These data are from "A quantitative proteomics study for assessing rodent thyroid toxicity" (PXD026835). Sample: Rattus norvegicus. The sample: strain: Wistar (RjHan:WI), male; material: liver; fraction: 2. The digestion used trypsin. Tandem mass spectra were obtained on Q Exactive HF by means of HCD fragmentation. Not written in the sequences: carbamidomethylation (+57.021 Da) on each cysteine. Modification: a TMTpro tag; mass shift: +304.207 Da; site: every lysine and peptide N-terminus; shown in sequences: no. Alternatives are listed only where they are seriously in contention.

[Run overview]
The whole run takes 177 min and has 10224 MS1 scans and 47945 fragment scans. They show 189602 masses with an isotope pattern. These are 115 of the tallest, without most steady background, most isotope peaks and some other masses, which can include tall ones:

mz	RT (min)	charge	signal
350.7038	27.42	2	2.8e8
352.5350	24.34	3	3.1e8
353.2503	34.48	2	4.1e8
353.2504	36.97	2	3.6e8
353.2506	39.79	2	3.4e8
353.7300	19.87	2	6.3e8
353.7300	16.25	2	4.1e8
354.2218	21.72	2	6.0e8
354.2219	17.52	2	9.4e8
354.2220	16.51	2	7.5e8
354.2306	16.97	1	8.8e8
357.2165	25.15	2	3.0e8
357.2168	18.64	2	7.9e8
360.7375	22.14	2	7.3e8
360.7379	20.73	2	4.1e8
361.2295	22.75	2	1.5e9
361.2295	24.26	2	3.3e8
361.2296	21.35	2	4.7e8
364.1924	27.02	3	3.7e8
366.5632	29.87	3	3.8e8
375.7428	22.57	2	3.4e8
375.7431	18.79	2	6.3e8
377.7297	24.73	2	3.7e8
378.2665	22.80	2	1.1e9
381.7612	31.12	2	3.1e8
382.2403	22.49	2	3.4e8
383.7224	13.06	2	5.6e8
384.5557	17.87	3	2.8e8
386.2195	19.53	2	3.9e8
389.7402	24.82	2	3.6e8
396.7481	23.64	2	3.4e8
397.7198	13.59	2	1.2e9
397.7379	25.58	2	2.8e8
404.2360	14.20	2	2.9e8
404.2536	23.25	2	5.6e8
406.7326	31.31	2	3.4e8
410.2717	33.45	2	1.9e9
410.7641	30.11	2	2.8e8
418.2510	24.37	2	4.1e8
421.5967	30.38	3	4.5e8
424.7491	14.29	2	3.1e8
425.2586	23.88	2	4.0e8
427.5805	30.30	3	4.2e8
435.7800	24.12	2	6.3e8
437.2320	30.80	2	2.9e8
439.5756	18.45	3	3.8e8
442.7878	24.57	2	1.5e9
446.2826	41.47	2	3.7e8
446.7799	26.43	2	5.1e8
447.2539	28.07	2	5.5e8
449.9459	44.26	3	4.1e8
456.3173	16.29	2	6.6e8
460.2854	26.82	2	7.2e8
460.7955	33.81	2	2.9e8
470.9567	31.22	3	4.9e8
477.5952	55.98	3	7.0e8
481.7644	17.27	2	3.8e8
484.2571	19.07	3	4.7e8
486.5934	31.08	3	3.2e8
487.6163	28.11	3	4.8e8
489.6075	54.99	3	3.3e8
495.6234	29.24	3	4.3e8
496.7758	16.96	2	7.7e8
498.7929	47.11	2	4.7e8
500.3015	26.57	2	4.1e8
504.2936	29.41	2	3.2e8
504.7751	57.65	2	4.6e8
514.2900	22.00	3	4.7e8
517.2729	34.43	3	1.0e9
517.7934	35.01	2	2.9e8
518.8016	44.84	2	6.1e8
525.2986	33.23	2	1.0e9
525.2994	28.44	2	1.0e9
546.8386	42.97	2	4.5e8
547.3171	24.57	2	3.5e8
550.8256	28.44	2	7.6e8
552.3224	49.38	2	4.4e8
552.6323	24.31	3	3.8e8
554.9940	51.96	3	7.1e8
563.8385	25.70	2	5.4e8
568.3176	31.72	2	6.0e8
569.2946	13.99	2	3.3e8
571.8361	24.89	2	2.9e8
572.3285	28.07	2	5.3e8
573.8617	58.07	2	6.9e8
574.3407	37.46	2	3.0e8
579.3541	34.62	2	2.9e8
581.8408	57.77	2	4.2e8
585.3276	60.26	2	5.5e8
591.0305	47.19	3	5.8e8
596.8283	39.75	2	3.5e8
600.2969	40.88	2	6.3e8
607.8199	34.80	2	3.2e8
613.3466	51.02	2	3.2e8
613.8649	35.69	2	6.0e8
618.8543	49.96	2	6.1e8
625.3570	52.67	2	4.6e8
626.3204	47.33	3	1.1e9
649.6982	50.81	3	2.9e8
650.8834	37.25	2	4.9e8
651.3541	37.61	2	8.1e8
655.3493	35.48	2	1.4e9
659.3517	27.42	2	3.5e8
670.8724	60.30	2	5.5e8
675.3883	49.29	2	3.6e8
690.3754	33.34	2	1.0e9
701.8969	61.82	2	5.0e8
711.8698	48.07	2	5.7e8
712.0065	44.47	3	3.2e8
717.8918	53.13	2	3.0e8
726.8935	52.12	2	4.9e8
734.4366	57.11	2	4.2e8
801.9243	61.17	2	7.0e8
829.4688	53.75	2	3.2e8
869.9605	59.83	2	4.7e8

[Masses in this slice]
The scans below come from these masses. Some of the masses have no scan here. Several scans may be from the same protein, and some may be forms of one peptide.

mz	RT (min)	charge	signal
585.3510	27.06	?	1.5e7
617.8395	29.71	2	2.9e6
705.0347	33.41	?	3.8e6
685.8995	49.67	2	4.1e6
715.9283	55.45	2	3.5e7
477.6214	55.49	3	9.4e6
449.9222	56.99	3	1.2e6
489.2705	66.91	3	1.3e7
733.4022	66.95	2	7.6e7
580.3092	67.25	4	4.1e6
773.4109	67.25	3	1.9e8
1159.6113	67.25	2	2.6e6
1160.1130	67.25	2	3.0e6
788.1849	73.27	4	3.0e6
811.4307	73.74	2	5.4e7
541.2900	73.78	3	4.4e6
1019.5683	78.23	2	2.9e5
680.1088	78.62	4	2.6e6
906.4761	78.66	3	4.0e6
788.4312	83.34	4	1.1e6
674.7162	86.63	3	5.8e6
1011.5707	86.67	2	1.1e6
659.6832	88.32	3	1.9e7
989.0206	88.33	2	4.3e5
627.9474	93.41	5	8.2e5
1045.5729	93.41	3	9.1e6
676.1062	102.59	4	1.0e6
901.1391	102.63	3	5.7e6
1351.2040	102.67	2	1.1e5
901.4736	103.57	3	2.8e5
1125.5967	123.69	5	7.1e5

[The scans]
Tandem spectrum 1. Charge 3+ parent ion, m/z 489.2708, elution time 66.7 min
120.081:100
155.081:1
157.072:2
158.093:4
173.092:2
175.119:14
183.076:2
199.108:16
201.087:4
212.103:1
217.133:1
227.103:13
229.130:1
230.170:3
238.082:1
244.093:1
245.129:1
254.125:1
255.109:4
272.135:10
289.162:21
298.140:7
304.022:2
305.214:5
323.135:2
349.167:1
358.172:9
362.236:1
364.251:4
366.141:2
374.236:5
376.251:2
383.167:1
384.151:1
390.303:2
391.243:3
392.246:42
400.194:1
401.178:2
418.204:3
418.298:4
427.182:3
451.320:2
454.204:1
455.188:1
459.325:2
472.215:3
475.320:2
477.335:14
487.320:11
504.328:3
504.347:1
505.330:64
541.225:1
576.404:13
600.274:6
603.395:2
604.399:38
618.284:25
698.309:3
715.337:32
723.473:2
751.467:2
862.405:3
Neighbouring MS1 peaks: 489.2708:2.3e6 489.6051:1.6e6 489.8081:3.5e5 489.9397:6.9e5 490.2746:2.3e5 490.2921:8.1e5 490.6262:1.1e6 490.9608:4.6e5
Matches:
  SLVFPEAENR 0.99
From: Ornithine transcarbamylase, mitochondrial (Otc, P00481)
Labelled peaks: 120.081 is imm(F), 505.330 is b2, 392.246 is b1, 604.399 is b3, 715.337 is y6, 618.284 is y5, 289.162 is y2, 199.108 is int(PE-CO), 175.119 is y1, 477.335 is a2, 227.103 is int(PE), 576.404 is a3, 487.320 is b2-H2O, 272.135 is y2-NH3, 358.172 is y6^2+, 298.140 is int(PEA), 600.274 is y5-H2O, 305.214 is whole tag, 158.093 is y1-NH3, 364.251 is a1, 201.087 is int(EA), 427.182 is int(PEAE), 472.215 is y4-NH3, 698.309 is y6-NH3, 418.204 is y3, 862.405 is y7, 751.467 is b4, 173.092 is int(EA-CO), 183.076 is int(EA-H2O), 401.178 is y3-NH3, 723.473 is a4, 217.133 is int(FP-CO), 349.167 is y6-H2O^2+, 245.129 is int(FP), 541.225 is int(PEAEN), 244.093 is int(EN), 400.194 is y3-H2O

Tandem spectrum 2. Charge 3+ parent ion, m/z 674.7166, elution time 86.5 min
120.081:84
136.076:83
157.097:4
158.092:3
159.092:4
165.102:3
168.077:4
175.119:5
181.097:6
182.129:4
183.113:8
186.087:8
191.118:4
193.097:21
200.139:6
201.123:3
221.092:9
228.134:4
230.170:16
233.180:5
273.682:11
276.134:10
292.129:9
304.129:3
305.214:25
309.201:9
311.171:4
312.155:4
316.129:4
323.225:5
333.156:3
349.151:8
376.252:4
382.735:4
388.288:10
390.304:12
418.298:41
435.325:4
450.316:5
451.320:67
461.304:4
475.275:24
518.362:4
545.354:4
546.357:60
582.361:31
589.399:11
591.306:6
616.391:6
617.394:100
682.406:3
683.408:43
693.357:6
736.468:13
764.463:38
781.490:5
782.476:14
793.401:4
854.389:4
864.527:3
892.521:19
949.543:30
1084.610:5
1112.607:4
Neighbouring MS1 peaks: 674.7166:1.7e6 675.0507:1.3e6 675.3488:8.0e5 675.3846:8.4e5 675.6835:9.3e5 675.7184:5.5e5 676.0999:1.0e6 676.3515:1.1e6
Matches:
  LQAFQGYQVTMK 0.99
From: Ornithine transcarbamylase, mitochondrial (Otc, P00481)
Labelled peaks: 617.394 is b3, 120.081 is imm(F), 136.076 is imm(Y), 451.320 is y1, 546.357 is b2, 683.408 is y3, 418.298 is b1, 764.463 is b4, 582.361 is y2, 949.543 is b6, 305.214 is whole tag, 193.097 is int(GY-CO), 892.521 is b5, 782.476 is y4, 736.468 is a4, 390.304 is a1, 589.399 is a3, 276.134 is int(FQ), 292.129 is int(YQ), 221.092 is int(GY), 186.087 is int(QG), 183.113 is int(VT-H2O), 349.151 is int(QGY), 200.139 is int(QV-CO), 1084.610 is a7, 1112.607 is b7, 518.362 is a2, 382.735 is y4-H2O^2+, 228.134 is int(QV), 333.156 is int(FQG), 201.123 is int(VT), 864.527 is a5, 158.092 is int(QG-CO)

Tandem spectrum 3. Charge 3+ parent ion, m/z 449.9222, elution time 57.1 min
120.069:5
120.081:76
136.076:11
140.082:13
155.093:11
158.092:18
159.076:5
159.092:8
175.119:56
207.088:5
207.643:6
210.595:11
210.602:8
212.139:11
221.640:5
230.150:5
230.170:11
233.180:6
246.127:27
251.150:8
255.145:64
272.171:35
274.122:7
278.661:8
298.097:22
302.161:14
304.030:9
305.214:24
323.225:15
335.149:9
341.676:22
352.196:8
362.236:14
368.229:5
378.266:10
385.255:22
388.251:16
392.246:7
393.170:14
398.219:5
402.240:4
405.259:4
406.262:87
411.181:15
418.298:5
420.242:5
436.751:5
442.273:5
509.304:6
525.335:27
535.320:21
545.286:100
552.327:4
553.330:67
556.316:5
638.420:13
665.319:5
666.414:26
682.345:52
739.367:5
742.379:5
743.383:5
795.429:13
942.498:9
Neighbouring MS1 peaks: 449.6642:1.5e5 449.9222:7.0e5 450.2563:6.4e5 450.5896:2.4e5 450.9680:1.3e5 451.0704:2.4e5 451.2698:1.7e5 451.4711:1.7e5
Matches:
  TFLHCLPR 0.99
From: Ornithine transcarbamylase, mitochondrial (Otc, P00481)
Labelled peaks: 545.286 is y4, 406.262 is b1, 120.081 is imm(F), 553.330 is b2, 255.145 is y2-NH3, 175.119 is y1, 682.345 is y5, 272.171 is y2, 525.335 is a2, 246.127 is int(CL-CO), 666.414 is b3, 305.214 is whole tag, 385.255 is y3, 341.676 is y5^2+, 298.097 is int(HC), 535.320 is b2-H2O, 158.092 is y1-NH3, 411.181 is int(LHC), 795.429 is y6, 638.420 is a3, 378.266 is a1, 942.498 is y7, 251.150 is int(LH), 274.122 is int(CL), 398.219 is y6^2+, 368.229 is y3-NH3, 665.319 is y5-NH3, 402.240 is b4^2+

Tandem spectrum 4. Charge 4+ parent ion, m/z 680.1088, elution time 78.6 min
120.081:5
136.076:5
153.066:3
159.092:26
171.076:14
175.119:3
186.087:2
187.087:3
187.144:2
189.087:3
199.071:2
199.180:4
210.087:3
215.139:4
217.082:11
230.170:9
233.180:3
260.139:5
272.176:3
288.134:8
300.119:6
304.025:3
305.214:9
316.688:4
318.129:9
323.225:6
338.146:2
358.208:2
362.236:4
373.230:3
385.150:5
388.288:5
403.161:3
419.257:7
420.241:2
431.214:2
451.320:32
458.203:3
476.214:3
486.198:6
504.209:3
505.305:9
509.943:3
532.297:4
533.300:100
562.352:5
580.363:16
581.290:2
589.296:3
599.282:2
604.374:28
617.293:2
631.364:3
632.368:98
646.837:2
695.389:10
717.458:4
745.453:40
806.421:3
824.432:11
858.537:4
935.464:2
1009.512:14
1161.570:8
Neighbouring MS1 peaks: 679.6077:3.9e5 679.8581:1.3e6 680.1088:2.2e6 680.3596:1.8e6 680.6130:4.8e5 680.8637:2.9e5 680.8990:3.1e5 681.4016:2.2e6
Matches:
  GGNVLITDTWISM(ox)GQEDEK 0.90
From: Ornithine transcarbamylase, mitochondrial (Otc, P00481)
Labelled peaks: 533.300 is b3, 632.368 is b4, 745.453 is b5, 451.320 is y1, 604.374 is a4, 159.092 is imm(W), 580.363 is y2, 1009.512 is y6, 824.432 is y4, 217.082 is int(TD), 695.389 is y3, 305.214 is whole tag, 505.305 is a3, 318.129 is int(TDT), 288.134 is int(TW), 419.257 is b2, 300.119 is int(TDT-H2O), 562.352 is y2-H2O, 260.139 is int(TW-CO), 385.150 is int(DTW-H2O), 362.236 is b1, 858.537 is b6, 215.139 is int(IT), 717.458 is a5, 806.421 is y4-H2O, 189.087 is int(TD-CO), 504.209 is int(TDTW), 403.161 is int(DTW), 187.144 is int(IT-CO), 186.087 is int(GQ), 431.214 is int(ITDT), 199.071 is int(TD-H2O), 935.464 is y5-NH3

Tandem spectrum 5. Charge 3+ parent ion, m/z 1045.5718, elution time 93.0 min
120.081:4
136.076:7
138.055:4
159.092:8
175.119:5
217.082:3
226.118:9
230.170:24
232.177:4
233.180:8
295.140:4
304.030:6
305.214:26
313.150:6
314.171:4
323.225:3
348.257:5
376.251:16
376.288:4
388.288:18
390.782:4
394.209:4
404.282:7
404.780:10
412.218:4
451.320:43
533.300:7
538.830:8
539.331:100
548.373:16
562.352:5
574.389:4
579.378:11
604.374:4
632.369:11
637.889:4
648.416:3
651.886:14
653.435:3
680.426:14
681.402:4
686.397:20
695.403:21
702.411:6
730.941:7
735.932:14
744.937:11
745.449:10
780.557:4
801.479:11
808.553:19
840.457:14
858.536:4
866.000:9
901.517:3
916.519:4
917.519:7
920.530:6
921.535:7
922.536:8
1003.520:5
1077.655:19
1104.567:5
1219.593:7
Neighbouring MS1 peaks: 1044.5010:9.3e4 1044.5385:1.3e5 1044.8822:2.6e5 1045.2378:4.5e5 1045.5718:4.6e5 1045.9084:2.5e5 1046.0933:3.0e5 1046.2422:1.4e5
Matches:
  GGNVLITDTWISMGQEDEKK isolated at M+1 0.70
From: Ornithine transcarbamylase, mitochondrial (Otc, P00481), if the peptide is right
Labelled peaks: 451.320 is y1, 305.214 is whole tag, 632.369 is b4, 745.449 is b5, 159.092 is imm(W), 533.300 is b3, 858.536 is b6, 604.374 is a4

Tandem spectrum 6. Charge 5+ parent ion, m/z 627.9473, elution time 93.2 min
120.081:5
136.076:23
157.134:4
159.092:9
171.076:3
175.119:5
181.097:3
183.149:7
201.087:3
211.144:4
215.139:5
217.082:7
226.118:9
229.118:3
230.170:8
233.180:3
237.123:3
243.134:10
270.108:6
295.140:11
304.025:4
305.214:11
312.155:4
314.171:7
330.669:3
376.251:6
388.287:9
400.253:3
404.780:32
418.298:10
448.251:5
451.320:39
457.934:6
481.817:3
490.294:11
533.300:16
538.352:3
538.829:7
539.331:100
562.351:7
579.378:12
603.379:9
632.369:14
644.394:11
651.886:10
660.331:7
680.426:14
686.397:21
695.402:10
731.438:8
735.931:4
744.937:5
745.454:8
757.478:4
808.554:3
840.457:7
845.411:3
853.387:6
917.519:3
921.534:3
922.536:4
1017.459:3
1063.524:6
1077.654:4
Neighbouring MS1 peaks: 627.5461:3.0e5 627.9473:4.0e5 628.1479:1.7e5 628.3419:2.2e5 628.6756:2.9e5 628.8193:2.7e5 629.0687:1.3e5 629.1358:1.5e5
Matches:
  GGNVLITDTWISMGQEDEKK isolated at M+2 0.60
From: Ornithine transcarbamylase, mitochondrial (Otc, P00481), if the peptide is right
Labelled peaks: 451.320 is y1, 533.300 is b3, 632.369 is b4, 305.214 is whole tag, 159.092 is imm(W), 745.454 is b5

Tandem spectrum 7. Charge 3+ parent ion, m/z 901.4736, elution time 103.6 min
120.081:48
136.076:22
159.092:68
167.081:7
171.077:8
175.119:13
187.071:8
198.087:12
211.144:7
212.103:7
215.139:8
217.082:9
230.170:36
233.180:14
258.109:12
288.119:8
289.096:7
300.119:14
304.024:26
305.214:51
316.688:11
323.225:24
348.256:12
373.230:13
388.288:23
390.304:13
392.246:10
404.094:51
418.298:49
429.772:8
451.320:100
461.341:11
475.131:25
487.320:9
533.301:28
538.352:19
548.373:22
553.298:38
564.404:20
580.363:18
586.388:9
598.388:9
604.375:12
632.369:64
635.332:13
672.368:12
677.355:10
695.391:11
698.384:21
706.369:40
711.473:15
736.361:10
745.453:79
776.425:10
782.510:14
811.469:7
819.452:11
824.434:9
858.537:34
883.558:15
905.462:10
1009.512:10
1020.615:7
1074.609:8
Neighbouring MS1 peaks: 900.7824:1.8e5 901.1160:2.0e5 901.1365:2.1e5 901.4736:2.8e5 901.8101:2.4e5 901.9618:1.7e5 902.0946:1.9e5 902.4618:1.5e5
Matches:
  GGNVLITDTWISMGQEDEK isolated at M+1 0.99
From: Ornithine transcarbamylase, mitochondrial (Otc, P00481)
Labelled peaks: 451.320 is y1, 745.453 is b5, 159.092 is imm(W), 632.369 is b4, 305.214 is whole tag, 858.537 is b6, 533.301 is b3, 580.363 is y2, 604.375 is a4, 695.391 is y3, 1009.512 is y6, 824.434 is y4, 1074.609 is b8

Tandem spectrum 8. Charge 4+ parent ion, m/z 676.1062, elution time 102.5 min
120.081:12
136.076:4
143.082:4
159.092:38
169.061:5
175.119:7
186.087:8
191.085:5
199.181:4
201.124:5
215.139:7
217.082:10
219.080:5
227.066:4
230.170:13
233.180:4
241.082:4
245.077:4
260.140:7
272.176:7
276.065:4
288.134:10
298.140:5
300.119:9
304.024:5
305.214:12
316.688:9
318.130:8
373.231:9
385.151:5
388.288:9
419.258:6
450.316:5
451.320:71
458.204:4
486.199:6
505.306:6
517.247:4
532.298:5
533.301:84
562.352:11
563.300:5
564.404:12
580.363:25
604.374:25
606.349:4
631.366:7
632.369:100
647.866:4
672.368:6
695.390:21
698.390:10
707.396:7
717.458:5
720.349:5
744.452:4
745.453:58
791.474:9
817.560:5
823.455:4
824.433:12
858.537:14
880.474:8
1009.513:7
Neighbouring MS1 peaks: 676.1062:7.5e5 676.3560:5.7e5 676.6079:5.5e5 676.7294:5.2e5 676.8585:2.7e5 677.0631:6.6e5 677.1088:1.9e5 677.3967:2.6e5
Compared with scan 4, this peptide measures about 16.01 Da lighter. Shared peaks include scan 4's b4, b5, b6, y1, y2, y3, y4 and y6.
Matches:
  GGNVLITDTWISMGQEDEK 0.99
From: Ornithine transcarbamylase, mitochondrial (Otc, P00481)
Labelled peaks: 632.369 is b4, 533.301 is b3, 451.320 is y1, 745.453 is b5, 159.092 is imm(W), 580.363 is y2, 604.374 is a4, 695.390 is y3, 858.537 is b6, 305.214 is whole tag, 824.433 is y4, 562.352 is y2-H2O, 217.082 is int(TD), 288.134 is int(TW), 300.119 is int(TDT-H2O), 318.130 is int(TDT), 186.087 is int(GQ), 1009.513 is y6, 260.140 is int(TW-CO), 215.139 is int(IT), 505.306 is a3, 419.258 is b2, 219.080 is int(SM), 191.085 is int(SM-CO), 717.458 is a5, 201.124 is int(IS), 245.077 is int(ED), 227.066 is int(ED-H2O)

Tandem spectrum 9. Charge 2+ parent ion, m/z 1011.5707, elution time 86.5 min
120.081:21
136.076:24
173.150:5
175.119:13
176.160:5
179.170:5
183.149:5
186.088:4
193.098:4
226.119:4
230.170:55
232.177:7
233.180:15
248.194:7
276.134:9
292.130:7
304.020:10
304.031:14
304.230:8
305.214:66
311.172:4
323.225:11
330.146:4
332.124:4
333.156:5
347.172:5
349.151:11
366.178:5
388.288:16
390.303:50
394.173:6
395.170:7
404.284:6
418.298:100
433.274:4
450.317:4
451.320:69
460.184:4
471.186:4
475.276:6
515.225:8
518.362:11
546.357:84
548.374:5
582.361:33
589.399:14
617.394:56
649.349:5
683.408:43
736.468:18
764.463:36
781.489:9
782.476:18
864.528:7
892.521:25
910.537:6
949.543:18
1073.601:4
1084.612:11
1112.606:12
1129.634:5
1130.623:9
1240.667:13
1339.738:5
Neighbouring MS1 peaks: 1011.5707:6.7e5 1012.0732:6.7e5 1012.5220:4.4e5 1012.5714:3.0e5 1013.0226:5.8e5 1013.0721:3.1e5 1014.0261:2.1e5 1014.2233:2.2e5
Same neutral mass as scan 2, at another charge and at about the same time. Recurring here: that scan's b4, b5, b6, b7, y1, y2, y3 and y4.
Matches:
  LQAFQGYQVTMK 0.99
From: Ornithine transcarbamylase, mitochondrial (Otc, P00481)
Labelled peaks: 418.298 is b1, 546.357 is b2, 451.320 is y1, 305.214 is whole tag, 617.394 is b3, 390.303 is a1, 683.408 is y3, 764.463 is b4, 582.361 is y2, 892.521 is b5, 136.076 is imm(Y), 120.081 is imm(F), 736.468 is a4, 949.543 is b6, 782.476 is y4, 589.399 is a3, 1240.667 is b8, 1112.606 is b7, 518.362 is a2, 1084.612 is a7, 349.151 is int(QGY), 1130.623 is y7, 276.134 is int(FQ), 292.130 is int(YQ), 864.528 is a5, 910.537 is y5, 1339.738 is b9, 347.172 is int(QAF), 333.156 is int(FQG), 186.088 is int(QG), 1073.601 is y6

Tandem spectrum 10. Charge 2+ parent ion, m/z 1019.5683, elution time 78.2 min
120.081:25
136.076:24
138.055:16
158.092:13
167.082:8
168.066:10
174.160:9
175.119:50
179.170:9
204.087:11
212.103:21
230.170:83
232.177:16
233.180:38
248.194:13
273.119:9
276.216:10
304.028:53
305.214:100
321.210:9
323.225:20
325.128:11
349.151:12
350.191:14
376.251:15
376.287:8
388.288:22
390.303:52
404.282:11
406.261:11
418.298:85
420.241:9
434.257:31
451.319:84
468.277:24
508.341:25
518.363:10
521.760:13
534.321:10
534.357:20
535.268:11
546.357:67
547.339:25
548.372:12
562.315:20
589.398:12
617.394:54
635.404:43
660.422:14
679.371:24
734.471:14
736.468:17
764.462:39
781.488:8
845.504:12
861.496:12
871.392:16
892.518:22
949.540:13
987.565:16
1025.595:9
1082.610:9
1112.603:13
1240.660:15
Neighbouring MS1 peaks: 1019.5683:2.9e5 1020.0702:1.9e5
Relative to scan 2, the neutral mass is about 15.99 Da heavier. Recurring here: scan 2's b1, b2, b3, b4, b5, b6, b7 and y1.
Matches:
  LQAFQGYQVTM(ox)K 0.99
From: Ornithine transcarbamylase, mitochondrial (Otc, P00481)
Labelled peaks: 305.214 is whole tag, 418.298 is b1, 451.319 is y1, 546.357 is b2, 617.394 is b3, 390.303 is a1, 635.404 is y3-CH4SO, 764.462 is b4, 120.081 is imm(F), 136.076 is imm(Y), 892.518 is b5, 534.357 is y2-CH4SO, 736.468 is a4, 987.565 is parent-CH4SO^2+, 1240.660 is b8, 734.471 is y4-CH4SO, 949.540 is b6, 1112.603 is b7, 589.398 is a3, 349.151 is int(QGY), 518.363 is a2, 1082.610 is y7-CH4SO, 1025.595 is y6-CH4SO

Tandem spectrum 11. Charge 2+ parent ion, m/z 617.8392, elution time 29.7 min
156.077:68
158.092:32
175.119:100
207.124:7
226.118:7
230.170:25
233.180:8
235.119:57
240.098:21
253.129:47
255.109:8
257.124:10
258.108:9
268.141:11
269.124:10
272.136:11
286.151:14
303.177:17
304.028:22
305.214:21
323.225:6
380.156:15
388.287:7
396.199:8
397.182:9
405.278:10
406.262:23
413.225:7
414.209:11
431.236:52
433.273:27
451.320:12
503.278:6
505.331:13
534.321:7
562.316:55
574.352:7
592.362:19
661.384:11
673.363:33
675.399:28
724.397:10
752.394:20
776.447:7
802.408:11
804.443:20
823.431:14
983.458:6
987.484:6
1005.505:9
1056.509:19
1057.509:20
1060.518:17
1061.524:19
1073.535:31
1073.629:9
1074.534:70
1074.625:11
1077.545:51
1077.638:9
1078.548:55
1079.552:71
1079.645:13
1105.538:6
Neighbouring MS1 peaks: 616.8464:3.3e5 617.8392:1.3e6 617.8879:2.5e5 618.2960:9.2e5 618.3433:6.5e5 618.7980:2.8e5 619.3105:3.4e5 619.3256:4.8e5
Matches:
  QELEQQR 0.99
From: Switching B-cell complex subunit SWAP70 (Swap70, D3ZRE7)
Labelled peaks: 175.119 is y1, 562.316 is b2, 431.236 is y3, 673.363 is y5, 158.092 is y1-NH3, 675.399 is b3, 433.273 is b1, 305.214 is whole tag, 804.443 is b4, 303.177 is y2, 286.151 is y2-NH3, 414.209 is y3-NH3, 802.408 is y6, 405.278 is a1, 413.225 is y3-H2O, 776.447 is a4, 534.321 is a2

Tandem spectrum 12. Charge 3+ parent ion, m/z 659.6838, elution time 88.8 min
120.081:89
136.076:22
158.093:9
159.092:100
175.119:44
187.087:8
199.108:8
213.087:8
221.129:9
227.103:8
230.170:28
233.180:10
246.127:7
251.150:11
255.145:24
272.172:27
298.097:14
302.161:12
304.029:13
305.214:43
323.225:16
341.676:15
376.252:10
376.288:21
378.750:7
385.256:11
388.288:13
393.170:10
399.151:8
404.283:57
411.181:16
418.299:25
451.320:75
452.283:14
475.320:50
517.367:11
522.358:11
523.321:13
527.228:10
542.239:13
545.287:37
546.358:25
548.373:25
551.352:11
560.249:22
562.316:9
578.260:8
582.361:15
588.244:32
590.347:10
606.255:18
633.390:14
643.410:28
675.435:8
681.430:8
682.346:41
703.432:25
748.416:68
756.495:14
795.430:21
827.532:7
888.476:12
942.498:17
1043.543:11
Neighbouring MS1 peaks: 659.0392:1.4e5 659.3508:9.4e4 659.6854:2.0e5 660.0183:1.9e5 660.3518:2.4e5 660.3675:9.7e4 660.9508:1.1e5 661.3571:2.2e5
Compared with scan 3, the neutral mass is about 629.28 Da heavier. Recurring here: scan 3's y1, y2, y3, y4, y5, y5^2+, y6 and y7.
Matches:
  VAASDWTFLHCLPR 0.99
From: Ornithine transcarbamylase, mitochondrial (Otc, P00481)
Labelled peaks: 159.092 is imm(W), 120.081 is imm(F), 748.416 is b5, 404.283 is b1, 475.320 is b2, 175.119 is y1, 305.214 is whole tag, 682.346 is y5, 545.287 is y4, 272.172 is y2, 546.358 is b3, 255.145 is y2-NH3, 376.288 is a1, 795.430 is y6, 942.498 is y7, 411.181 is int(LHC), 341.676 is y5^2+, 633.390 is b4, 298.097 is int(HC), 251.150 is int(LH), 1043.543 is y8, 385.256 is y3, 158.093 is y1-NH3
Another precursor seems to contribute: LGPALATGNVVVMK (3+, m/z 660.07): 451.320 is y1, 582.361 is y2, 643.410 is b4, 681.430 is y3, 756.495 is b5, 827.532 is b6

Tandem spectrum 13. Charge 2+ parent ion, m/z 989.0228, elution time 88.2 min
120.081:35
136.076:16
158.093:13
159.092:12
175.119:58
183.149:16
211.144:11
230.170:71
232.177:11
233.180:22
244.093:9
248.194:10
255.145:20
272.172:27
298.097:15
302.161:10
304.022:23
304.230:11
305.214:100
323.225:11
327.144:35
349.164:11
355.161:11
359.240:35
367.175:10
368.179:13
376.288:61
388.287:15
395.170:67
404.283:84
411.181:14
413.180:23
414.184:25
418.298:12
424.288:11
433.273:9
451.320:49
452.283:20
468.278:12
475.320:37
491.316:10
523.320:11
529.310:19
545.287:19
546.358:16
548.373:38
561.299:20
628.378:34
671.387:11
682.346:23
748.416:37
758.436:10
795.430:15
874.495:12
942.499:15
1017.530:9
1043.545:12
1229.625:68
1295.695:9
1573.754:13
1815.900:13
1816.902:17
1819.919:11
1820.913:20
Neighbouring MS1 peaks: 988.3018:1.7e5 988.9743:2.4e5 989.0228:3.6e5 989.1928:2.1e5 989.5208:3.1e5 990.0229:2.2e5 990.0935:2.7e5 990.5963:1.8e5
The same neutral mass as scan 12, in a different charge state. The peaks in common include scan 12's b5, y1, y2, y4, y5, y6, y7 and y8.
Matches:
  VAASDWTFLHCLPR 0.99
From: Ornithine transcarbamylase, mitochondrial (Otc, P00481)
Labelled peaks: 305.214 is whole tag, 404.283 is b1, 1229.625 is y9, 376.288 is a1, 175.119 is y1, 475.320 is b2, 748.416 is b5, 120.081 is imm(F), 272.172 is y2, 682.346 is y5, 255.145 is y2-NH3, 545.287 is y4, 546.358 is b3, 942.499 is y7, 795.430 is y6, 411.181 is int(LHC), 1573.754 is y13, 158.093 is y1-NH3, 159.092 is imm(W), 1043.545 is y8, 1017.530 is b7-H2O, 1295.695 is b9

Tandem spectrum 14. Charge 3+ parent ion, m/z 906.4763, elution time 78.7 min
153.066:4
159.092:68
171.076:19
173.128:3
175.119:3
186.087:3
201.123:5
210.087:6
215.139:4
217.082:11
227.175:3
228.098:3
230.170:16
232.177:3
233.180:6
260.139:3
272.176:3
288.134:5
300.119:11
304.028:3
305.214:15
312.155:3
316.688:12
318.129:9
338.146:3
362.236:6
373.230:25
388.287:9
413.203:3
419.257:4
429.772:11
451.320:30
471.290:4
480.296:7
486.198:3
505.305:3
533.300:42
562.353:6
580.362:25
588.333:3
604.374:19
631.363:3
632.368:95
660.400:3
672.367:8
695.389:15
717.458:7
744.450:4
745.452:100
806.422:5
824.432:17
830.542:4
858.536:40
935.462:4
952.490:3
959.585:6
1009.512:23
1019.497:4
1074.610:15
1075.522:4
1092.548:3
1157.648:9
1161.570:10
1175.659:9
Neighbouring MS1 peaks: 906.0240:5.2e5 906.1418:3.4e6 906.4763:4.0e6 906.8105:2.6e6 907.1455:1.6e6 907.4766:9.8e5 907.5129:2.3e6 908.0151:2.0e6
The same neutral mass as scan 4, at another charge and at about the same time. The peaks in common include that scan's b4, b5, b6, y1, y2, y3, y4 and y6.
Matches:
  GGNVLITDTWISM(ox)GQEDEK 0.85
From: Ornithine transcarbamylase, mitochondrial (Otc, P00481)
Labelled peaks: 745.452 is b5, 632.368 is b4, 159.092 is imm(W), 533.300 is b3, 858.536 is b6, 451.320 is y1, 580.362 is y2, 1009.512 is y6, 604.374 is a4, 824.432 is y4, 305.214 is whole tag, 695.389 is y3, 1074.610 is b8, 217.082 is int(TD), 300.119 is int(TDT-H2O), 1157.648 is b9-H2O, 1175.659 is b9, 318.129 is int(TDT), 717.458 is a5, 562.353 is y2-H2O, 362.236 is b1, 959.585 is b7, 288.134 is int(TW), 201.123 is int(IS), 806.422 is y4-H2O, 419.257 is b2, 935.462 is y5-NH3, 215.139 is int(IT), 830.542 is a6, 260.139 is int(TW-CO), 173.128 is int(IS-CO), 952.490 is y5, 186.087 is int(GQ), 505.305 is a3, 1092.548 is y7-CH4SO, 227.175 is int(LI)

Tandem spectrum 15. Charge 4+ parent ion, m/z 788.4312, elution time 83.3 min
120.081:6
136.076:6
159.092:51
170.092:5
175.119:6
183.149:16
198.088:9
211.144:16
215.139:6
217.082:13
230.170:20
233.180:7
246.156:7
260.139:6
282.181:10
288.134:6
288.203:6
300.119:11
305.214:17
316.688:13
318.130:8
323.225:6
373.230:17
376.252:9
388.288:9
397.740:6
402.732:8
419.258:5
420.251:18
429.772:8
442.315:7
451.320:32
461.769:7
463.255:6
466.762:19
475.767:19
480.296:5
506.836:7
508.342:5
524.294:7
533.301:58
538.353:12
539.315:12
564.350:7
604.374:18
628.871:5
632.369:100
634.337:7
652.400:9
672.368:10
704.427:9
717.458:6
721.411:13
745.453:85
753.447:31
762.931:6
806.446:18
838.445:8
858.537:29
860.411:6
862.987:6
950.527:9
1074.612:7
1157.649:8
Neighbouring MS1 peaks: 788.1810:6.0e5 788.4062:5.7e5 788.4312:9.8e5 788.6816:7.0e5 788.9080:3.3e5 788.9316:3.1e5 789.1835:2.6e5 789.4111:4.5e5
Matches:
  GGNVLITDTWISM(ox)GQEDEKK isolated at M+1 0.99
From: Ornithine transcarbamylase, mitochondrial (Otc, P00481)
Labelled peaks: 632.369 is b4, 745.453 is b5, 533.301 is b3, 159.092 is imm(W), 451.320 is y1, 858.537 is b6, 604.374 is a4, 806.446 is y9-CH4SO^2+, 305.214 is whole tag, 217.082 is int(TD), 721.411 is y7^2+, 300.119 is int(TDT-H2O), 1157.649 is b9-H2O, 838.445 is y9^2+, 318.130 is int(TDT), 506.836 is y3^2+, 442.315 is y2^2+, 564.350 is y4^2+, 1074.612 is b8, 717.458 is a5, 215.139 is int(IT), 288.134 is int(TW), 260.139 is int(TW-CO), 628.871 is y5^2+, 419.258 is b2

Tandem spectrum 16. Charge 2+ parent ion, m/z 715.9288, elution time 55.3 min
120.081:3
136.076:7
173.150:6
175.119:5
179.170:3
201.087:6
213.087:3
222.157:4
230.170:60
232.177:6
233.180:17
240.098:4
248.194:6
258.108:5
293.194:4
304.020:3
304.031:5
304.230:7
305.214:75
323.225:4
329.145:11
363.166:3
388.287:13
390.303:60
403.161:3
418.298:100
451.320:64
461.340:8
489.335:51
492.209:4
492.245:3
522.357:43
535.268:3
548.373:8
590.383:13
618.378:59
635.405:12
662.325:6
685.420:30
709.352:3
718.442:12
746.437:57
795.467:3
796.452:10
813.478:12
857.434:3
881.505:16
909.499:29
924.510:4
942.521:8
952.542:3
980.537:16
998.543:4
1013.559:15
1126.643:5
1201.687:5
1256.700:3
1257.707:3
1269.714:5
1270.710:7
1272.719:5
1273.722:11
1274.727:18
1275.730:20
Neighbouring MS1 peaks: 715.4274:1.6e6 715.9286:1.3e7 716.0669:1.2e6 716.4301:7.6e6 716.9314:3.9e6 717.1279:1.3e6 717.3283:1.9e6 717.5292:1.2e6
Matches:
  LAEQYAK 0.99
From: Ornithine transcarbamylase, mitochondrial (Otc, P00481)
Labelled peaks: 418.298 is b1, 305.214 is whole tag, 451.320 is y1, 390.303 is a1, 618.378 is b3, 746.437 is b4, 489.335 is b2, 522.357 is y2, 685.420 is y3, 909.499 is b5, 980.537 is b6, 881.505 is a5, 1013.559 is y6, 590.383 is a3, 718.442 is a4, 813.478 is y4, 329.145 is int(AEQ), 796.452 is y4-NH3, 942.521 is y5, 461.340 is a2, 136.076 is imm(Y), 201.087 is int(AE), 258.108 is int(EQ), 492.209 is int(AEQY), 924.510 is y5-H2O, 240.098 is int(EQ-H2O), 952.542 is a6, 363.166 is int(QYA), 795.467 is y4-H2O

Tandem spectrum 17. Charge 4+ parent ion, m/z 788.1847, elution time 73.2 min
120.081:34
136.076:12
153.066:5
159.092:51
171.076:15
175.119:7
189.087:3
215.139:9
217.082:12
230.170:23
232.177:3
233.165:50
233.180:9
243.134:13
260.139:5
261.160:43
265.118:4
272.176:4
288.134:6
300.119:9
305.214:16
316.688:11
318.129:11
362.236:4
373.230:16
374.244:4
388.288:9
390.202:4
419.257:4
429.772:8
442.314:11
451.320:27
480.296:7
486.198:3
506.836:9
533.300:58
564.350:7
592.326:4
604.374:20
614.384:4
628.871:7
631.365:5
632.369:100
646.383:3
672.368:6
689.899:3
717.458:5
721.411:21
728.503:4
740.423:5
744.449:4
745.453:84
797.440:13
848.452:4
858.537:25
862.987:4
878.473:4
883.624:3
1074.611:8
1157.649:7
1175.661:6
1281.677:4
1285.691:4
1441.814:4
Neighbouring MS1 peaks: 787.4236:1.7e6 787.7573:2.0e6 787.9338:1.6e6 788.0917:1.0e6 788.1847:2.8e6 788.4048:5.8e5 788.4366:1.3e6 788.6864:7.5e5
Compared with scan 14, the neutral mass is about 432.30 Da heavier. Shared peaks include that scan's b2, b3, b4, b5, b6, b8, b9 and y1. Moved by the same mass: that scan's y6 to 1441.814 (y7 here).
Matches:
  GGNVLITDTWISM(ox)GQEDEKK 0.90
From: Ornithine transcarbamylase, mitochondrial (Otc, P00481)
Labelled peaks: 632.369 is b4, 745.453 is b5, 533.300 is b3, 159.092 is imm(W), 451.320 is y1, 858.537 is b6, 721.411 is y7^2+, 604.374 is a4, 305.214 is whole tag, 217.082 is int(TD), 442.314 is y2^2+, 318.129 is int(TDT), 215.139 is int(IT), 300.119 is int(TDT-H2O), 506.836 is y3^2+, 1074.611 is b8, 628.871 is y5^2+, 1157.649 is b9-H2O, 564.350 is y4^2+, 1175.661 is b9, 288.134 is int(TW), 717.458 is a5, 260.139 is int(TW-CO), 419.257 is b2, 362.236 is b1, 1441.814 is y7, 883.624 is y2, 189.087 is int(TD-CO)

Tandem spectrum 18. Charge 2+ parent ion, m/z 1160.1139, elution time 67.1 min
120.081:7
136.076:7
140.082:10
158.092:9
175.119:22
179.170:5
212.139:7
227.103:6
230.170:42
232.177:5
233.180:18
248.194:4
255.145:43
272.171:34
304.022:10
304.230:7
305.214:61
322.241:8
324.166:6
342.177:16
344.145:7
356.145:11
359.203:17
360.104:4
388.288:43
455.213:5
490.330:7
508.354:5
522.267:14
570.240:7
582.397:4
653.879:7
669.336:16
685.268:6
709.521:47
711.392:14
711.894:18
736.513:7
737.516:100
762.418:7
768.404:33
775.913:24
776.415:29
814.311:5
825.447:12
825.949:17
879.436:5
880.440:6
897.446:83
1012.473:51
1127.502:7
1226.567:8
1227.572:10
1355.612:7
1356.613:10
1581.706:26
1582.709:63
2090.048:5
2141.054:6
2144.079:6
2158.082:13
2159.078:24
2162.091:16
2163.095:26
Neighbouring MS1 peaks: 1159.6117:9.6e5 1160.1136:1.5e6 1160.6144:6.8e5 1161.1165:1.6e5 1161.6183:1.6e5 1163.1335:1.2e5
Matches:
  KPEEVDDEVFYSPR isolated at M+1 0.99
From: Ornithine transcarbamylase, mitochondrial (Otc, P00481)
Labelled peaks: 737.516 is b1, 897.446 is y7, 1582.709 is y13 M+1, 305.214 is whole tag, 1012.473 is y8, 709.521 is a1, 255.145 is y2-NH3, 272.171 is y2, 768.404 is y6, 776.415 is b8^2+ M+1, 1581.706 is y13, 775.913 is b8^2+, 175.119 is y1, 711.894 is b7^2+ M+1, 359.203 is y3, 825.949 is b9^2+ M+1, 669.336 is y5, 342.177 is y3-NH3, 522.267 is y4, 711.392 is b7^2+, 825.447 is b9^2+, 356.145 is int(PEE), 1227.572 is y10 M+1, 1356.613 is y11 M+1, 158.092 is y1-NH3, 1226.567 is y10, 136.076 is imm(Y), 344.145 is int(EVD), 570.240 is int(PEEVD), 120.081 is imm(F), 1355.612 is y11, 1127.502 is y9, 227.103 is int(PE), 685.268 is int(PEEVDD), 880.440 is y7-H2O M+1, 455.213 is int(PEEV), 879.436 is y7-H2O, 360.104 is int(DDE)

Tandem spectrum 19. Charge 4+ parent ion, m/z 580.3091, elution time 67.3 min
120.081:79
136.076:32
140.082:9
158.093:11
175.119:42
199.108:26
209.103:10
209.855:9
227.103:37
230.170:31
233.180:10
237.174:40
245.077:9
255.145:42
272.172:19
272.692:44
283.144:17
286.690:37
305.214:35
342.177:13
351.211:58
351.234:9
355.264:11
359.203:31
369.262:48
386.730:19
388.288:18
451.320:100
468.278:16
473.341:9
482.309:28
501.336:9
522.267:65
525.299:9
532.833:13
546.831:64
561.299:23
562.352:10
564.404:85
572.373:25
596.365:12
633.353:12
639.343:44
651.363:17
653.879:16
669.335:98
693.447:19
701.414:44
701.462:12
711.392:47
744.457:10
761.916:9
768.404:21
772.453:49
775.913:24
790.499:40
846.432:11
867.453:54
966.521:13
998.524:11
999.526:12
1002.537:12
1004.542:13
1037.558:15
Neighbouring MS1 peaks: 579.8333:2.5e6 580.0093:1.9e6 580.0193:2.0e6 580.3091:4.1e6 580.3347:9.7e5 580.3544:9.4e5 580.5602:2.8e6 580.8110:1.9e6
Matches:
  KPEEVDDEVFYSPR 0.99
From: Ornithine transcarbamylase, mitochondrial (Otc, P00481)
Labelled peaks: 669.335 is y5, 120.081 is imm(F), 522.267 is y4, 546.831 is b4^2+, 369.262 is b1^2+, 711.392 is b7^2+, 175.119 is y1, 255.145 is y2-NH3, 305.214 is whole tag, 136.076 is imm(Y), 359.203 is y3, 482.309 is b3^2+, 775.913 is b8^2+, 768.404 is y6, 272.172 is y2, 653.879 is b6^2+, 342.177 is y3-NH3, 596.365 is b5^2+, 158.093 is y1-NH3

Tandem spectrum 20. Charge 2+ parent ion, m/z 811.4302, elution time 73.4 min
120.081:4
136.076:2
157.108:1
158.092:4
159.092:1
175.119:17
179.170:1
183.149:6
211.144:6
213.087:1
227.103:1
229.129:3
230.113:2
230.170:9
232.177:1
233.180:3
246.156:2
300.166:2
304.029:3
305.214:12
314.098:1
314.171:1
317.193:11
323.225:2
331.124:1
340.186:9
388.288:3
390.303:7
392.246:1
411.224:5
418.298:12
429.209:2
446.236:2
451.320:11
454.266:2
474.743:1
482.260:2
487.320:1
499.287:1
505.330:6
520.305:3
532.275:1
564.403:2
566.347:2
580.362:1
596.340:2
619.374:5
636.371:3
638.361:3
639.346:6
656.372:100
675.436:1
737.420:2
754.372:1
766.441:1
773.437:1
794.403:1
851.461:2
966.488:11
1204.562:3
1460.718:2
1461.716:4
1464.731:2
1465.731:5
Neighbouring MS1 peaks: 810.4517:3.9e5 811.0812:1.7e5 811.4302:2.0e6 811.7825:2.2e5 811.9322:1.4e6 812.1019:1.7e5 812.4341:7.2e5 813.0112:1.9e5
Matches:
  LSMTNDPLEAAR 0.99
From: Ornithine transcarbamylase, mitochondrial (Otc, P00481)
Labelled peaks: 656.372 is y6, 175.119 is y1, 418.298 is b1, 305.214 is whole tag, 317.193 is y3, 966.488 is b6, 340.186 is int(PLE), 390.303 is a1, 211.144 is int(PL), 183.149 is int(PL-CO), 505.330 is b2, 639.346 is y6-NH3, 411.224 is int(PLEA), 158.092 is y1-NH3, 229.129 is y2-NH3, 1204.562 is y11, 636.371 is b3, 638.361 is y6-H2O, 482.260 is int(PLEAA), 737.420 is b4, 300.166 is y3-NH3, 446.236 is y4, 246.156 is y2, 851.461 is b5, 429.209 is y4-NH3, 754.372 is y7-NH3, 487.320 is b2-H2O, 213.087 is int(DP), 331.124 is int(TND), 157.108 is y1-H2O, 314.171 is int(LEA)

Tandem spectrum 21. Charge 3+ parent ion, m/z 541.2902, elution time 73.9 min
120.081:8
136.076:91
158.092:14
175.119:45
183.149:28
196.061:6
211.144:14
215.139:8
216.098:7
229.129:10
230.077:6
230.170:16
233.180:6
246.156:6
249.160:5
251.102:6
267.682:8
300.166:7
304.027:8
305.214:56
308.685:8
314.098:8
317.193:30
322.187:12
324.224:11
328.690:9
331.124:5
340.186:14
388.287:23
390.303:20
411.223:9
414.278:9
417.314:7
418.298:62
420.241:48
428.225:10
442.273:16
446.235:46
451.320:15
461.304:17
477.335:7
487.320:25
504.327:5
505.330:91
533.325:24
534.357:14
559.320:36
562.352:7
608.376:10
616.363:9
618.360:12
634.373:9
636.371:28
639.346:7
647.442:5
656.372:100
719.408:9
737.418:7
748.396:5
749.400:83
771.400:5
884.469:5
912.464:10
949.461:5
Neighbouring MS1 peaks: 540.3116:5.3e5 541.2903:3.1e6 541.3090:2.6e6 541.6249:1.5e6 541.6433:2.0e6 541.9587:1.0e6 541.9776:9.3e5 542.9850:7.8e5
The same neutral mass as scan 20, at another charge and at about the same time. Recurring here: that scan's b2, b3, b4, y1, y2, y3, y4 and y6.
Matches:
  LSMTNDPLEAAR 0.99
From: Ornithine transcarbamylase, mitochondrial (Otc, P00481)
Labelled peaks: 656.372 is y6, 505.330 is b2, 418.298 is b1, 305.214 is whole tag, 446.235 is y4, 175.119 is y1, 559.320 is y5, 317.193 is y3, 636.371 is b3, 183.149 is int(PL-CO), 487.320 is b2-H2O, 390.303 is a1, 211.144 is int(PL), 158.092 is y1-NH3, 340.186 is int(PLE), 618.360 is b3-H2O, 608.376 is a3, 229.129 is y2-NH3, 428.225 is y4-H2O, 719.408 is b4-H2O, 411.223 is int(PLEA), 328.690 is y6^2+, 477.335 is a2, 639.346 is y6-NH3, 300.166 is y3-NH3, 216.098 is int(TN), 737.418 is b4, 246.156 is y2, 230.077 is int(ND), 331.124 is int(TND), 949.461 is b6-NH3, 771.400 is y7

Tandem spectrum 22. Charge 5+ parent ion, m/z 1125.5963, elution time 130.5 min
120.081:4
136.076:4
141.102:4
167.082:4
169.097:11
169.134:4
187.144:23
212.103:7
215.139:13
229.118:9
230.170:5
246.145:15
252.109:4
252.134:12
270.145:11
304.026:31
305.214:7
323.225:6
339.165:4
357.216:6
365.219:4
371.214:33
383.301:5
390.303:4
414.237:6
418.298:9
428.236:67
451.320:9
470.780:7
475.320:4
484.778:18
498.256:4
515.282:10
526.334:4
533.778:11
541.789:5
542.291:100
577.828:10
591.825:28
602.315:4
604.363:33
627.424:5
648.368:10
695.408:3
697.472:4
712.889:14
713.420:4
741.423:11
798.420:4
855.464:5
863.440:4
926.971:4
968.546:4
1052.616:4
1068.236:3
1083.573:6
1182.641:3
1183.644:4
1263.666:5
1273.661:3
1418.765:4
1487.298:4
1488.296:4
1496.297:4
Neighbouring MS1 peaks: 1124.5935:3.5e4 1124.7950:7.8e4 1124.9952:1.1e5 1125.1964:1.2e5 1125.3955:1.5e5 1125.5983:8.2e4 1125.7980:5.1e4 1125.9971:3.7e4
Matches: no confident match

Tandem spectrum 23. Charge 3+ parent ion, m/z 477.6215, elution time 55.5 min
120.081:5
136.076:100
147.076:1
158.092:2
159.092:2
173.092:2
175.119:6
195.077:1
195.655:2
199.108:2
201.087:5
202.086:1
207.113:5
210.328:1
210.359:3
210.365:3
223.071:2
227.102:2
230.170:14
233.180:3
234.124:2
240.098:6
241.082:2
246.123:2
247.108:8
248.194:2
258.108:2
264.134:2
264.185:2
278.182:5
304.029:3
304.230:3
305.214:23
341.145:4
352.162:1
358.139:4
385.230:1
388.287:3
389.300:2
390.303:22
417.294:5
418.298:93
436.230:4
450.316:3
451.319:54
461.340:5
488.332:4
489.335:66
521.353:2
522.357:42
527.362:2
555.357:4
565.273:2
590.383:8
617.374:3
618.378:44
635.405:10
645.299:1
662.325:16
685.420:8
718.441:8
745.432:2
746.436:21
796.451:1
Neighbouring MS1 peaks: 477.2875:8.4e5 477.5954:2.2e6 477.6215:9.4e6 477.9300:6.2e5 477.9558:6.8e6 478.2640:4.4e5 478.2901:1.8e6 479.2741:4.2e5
The same neutral mass as scan 16, in a different charge state and at about the same time. The peaks in common include scan 16's b1, b2, b3, b4, y1, y2 and y3.
Matches:
  LAEQYAK 0.99
From: Ornithine transcarbamylase, mitochondrial (Otc, P00481)
Labelled peaks: 136.076 is imm(Y), 418.298 is b1, 489.335 is b2, 451.319 is y1, 618.378 is b3, 522.357 is y2, 305.214 is whole tag, 390.303 is a1, 746.436 is b4, 590.383 is a3, 685.420 is y3, 718.441 is a4, 240.098 is int(EQ-H2O), 201.087 is int(AE), 461.340 is a2, 258.108 is int(EQ), 173.092 is int(AE-CO), 796.451 is y4-NH3

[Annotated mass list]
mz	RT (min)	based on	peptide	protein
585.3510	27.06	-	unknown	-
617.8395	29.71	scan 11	QELEQQR	Swap70
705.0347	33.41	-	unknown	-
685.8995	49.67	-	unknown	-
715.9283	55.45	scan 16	LAEQYAK	Otc
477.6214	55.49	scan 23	LAEQYAK	Otc
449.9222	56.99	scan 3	TFLHCLPR	Otc
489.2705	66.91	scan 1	SLVFPEAENR	Otc
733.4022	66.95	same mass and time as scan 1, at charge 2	SLVFPEAENR	Otc
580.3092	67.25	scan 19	KPEEVDDEVFYSPR	Otc
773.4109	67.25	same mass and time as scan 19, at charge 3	KPEEVDDEVFYSPR	Otc
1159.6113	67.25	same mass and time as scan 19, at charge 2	KPEEVDDEVFYSPR	Otc
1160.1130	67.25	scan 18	KPEEVDDEVFYSPR isolated at M+1	Otc
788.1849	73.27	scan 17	GGNVLITDTWISM(ox)GQEDEKK	Otc
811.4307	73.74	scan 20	LSMTNDPLEAAR	Otc
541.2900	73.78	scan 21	LSMTNDPLEAAR	Otc
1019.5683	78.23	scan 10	LQAFQGYQVTM(ox)K	Otc
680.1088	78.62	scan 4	GGNVLITDTWISM(ox)GQEDEK	Otc
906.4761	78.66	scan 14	GGNVLITDTWISM(ox)GQEDEK	Otc
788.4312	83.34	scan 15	GGNVLITDTWISM(ox)GQEDEKK isolated at M+1	Otc
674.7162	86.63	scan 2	LQAFQGYQVTMK	Otc
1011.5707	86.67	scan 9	LQAFQGYQVTMK	Otc
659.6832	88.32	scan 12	VAASDWTFLHCLPR	Otc
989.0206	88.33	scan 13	VAASDWTFLHCLPR	Otc
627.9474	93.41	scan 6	GGNVLITDTWISMGQEDEKK isolated at M+2 (uncertain)	Otc, if the peptide is right
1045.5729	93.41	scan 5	GGNVLITDTWISMGQEDEKK isolated at M+1 (uncertain)	Otc, if the peptide is right
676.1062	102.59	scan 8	GGNVLITDTWISMGQEDEK	Otc
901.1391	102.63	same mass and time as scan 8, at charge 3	GGNVLITDTWISMGQEDEK	Otc
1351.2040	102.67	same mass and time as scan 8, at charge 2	GGNVLITDTWISMGQEDEK	Otc
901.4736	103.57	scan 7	GGNVLITDTWISMGQEDEK isolated at M+1	Otc
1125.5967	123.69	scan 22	unknown	-

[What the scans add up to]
- Scans 1, 2, 3, 4, 7, 8, 9, 10, 12, 13, 14, 15, 16, 17, 18, 19, 20, 21 and 23: 9 peptides of Ornithine transcarbamylase, mitochondrial (Otc, P00481). These scans cover residues 232-238, 244-275, 278-289 and 293-330 of its 354 residues. Scans 5 and 6 may belong here too.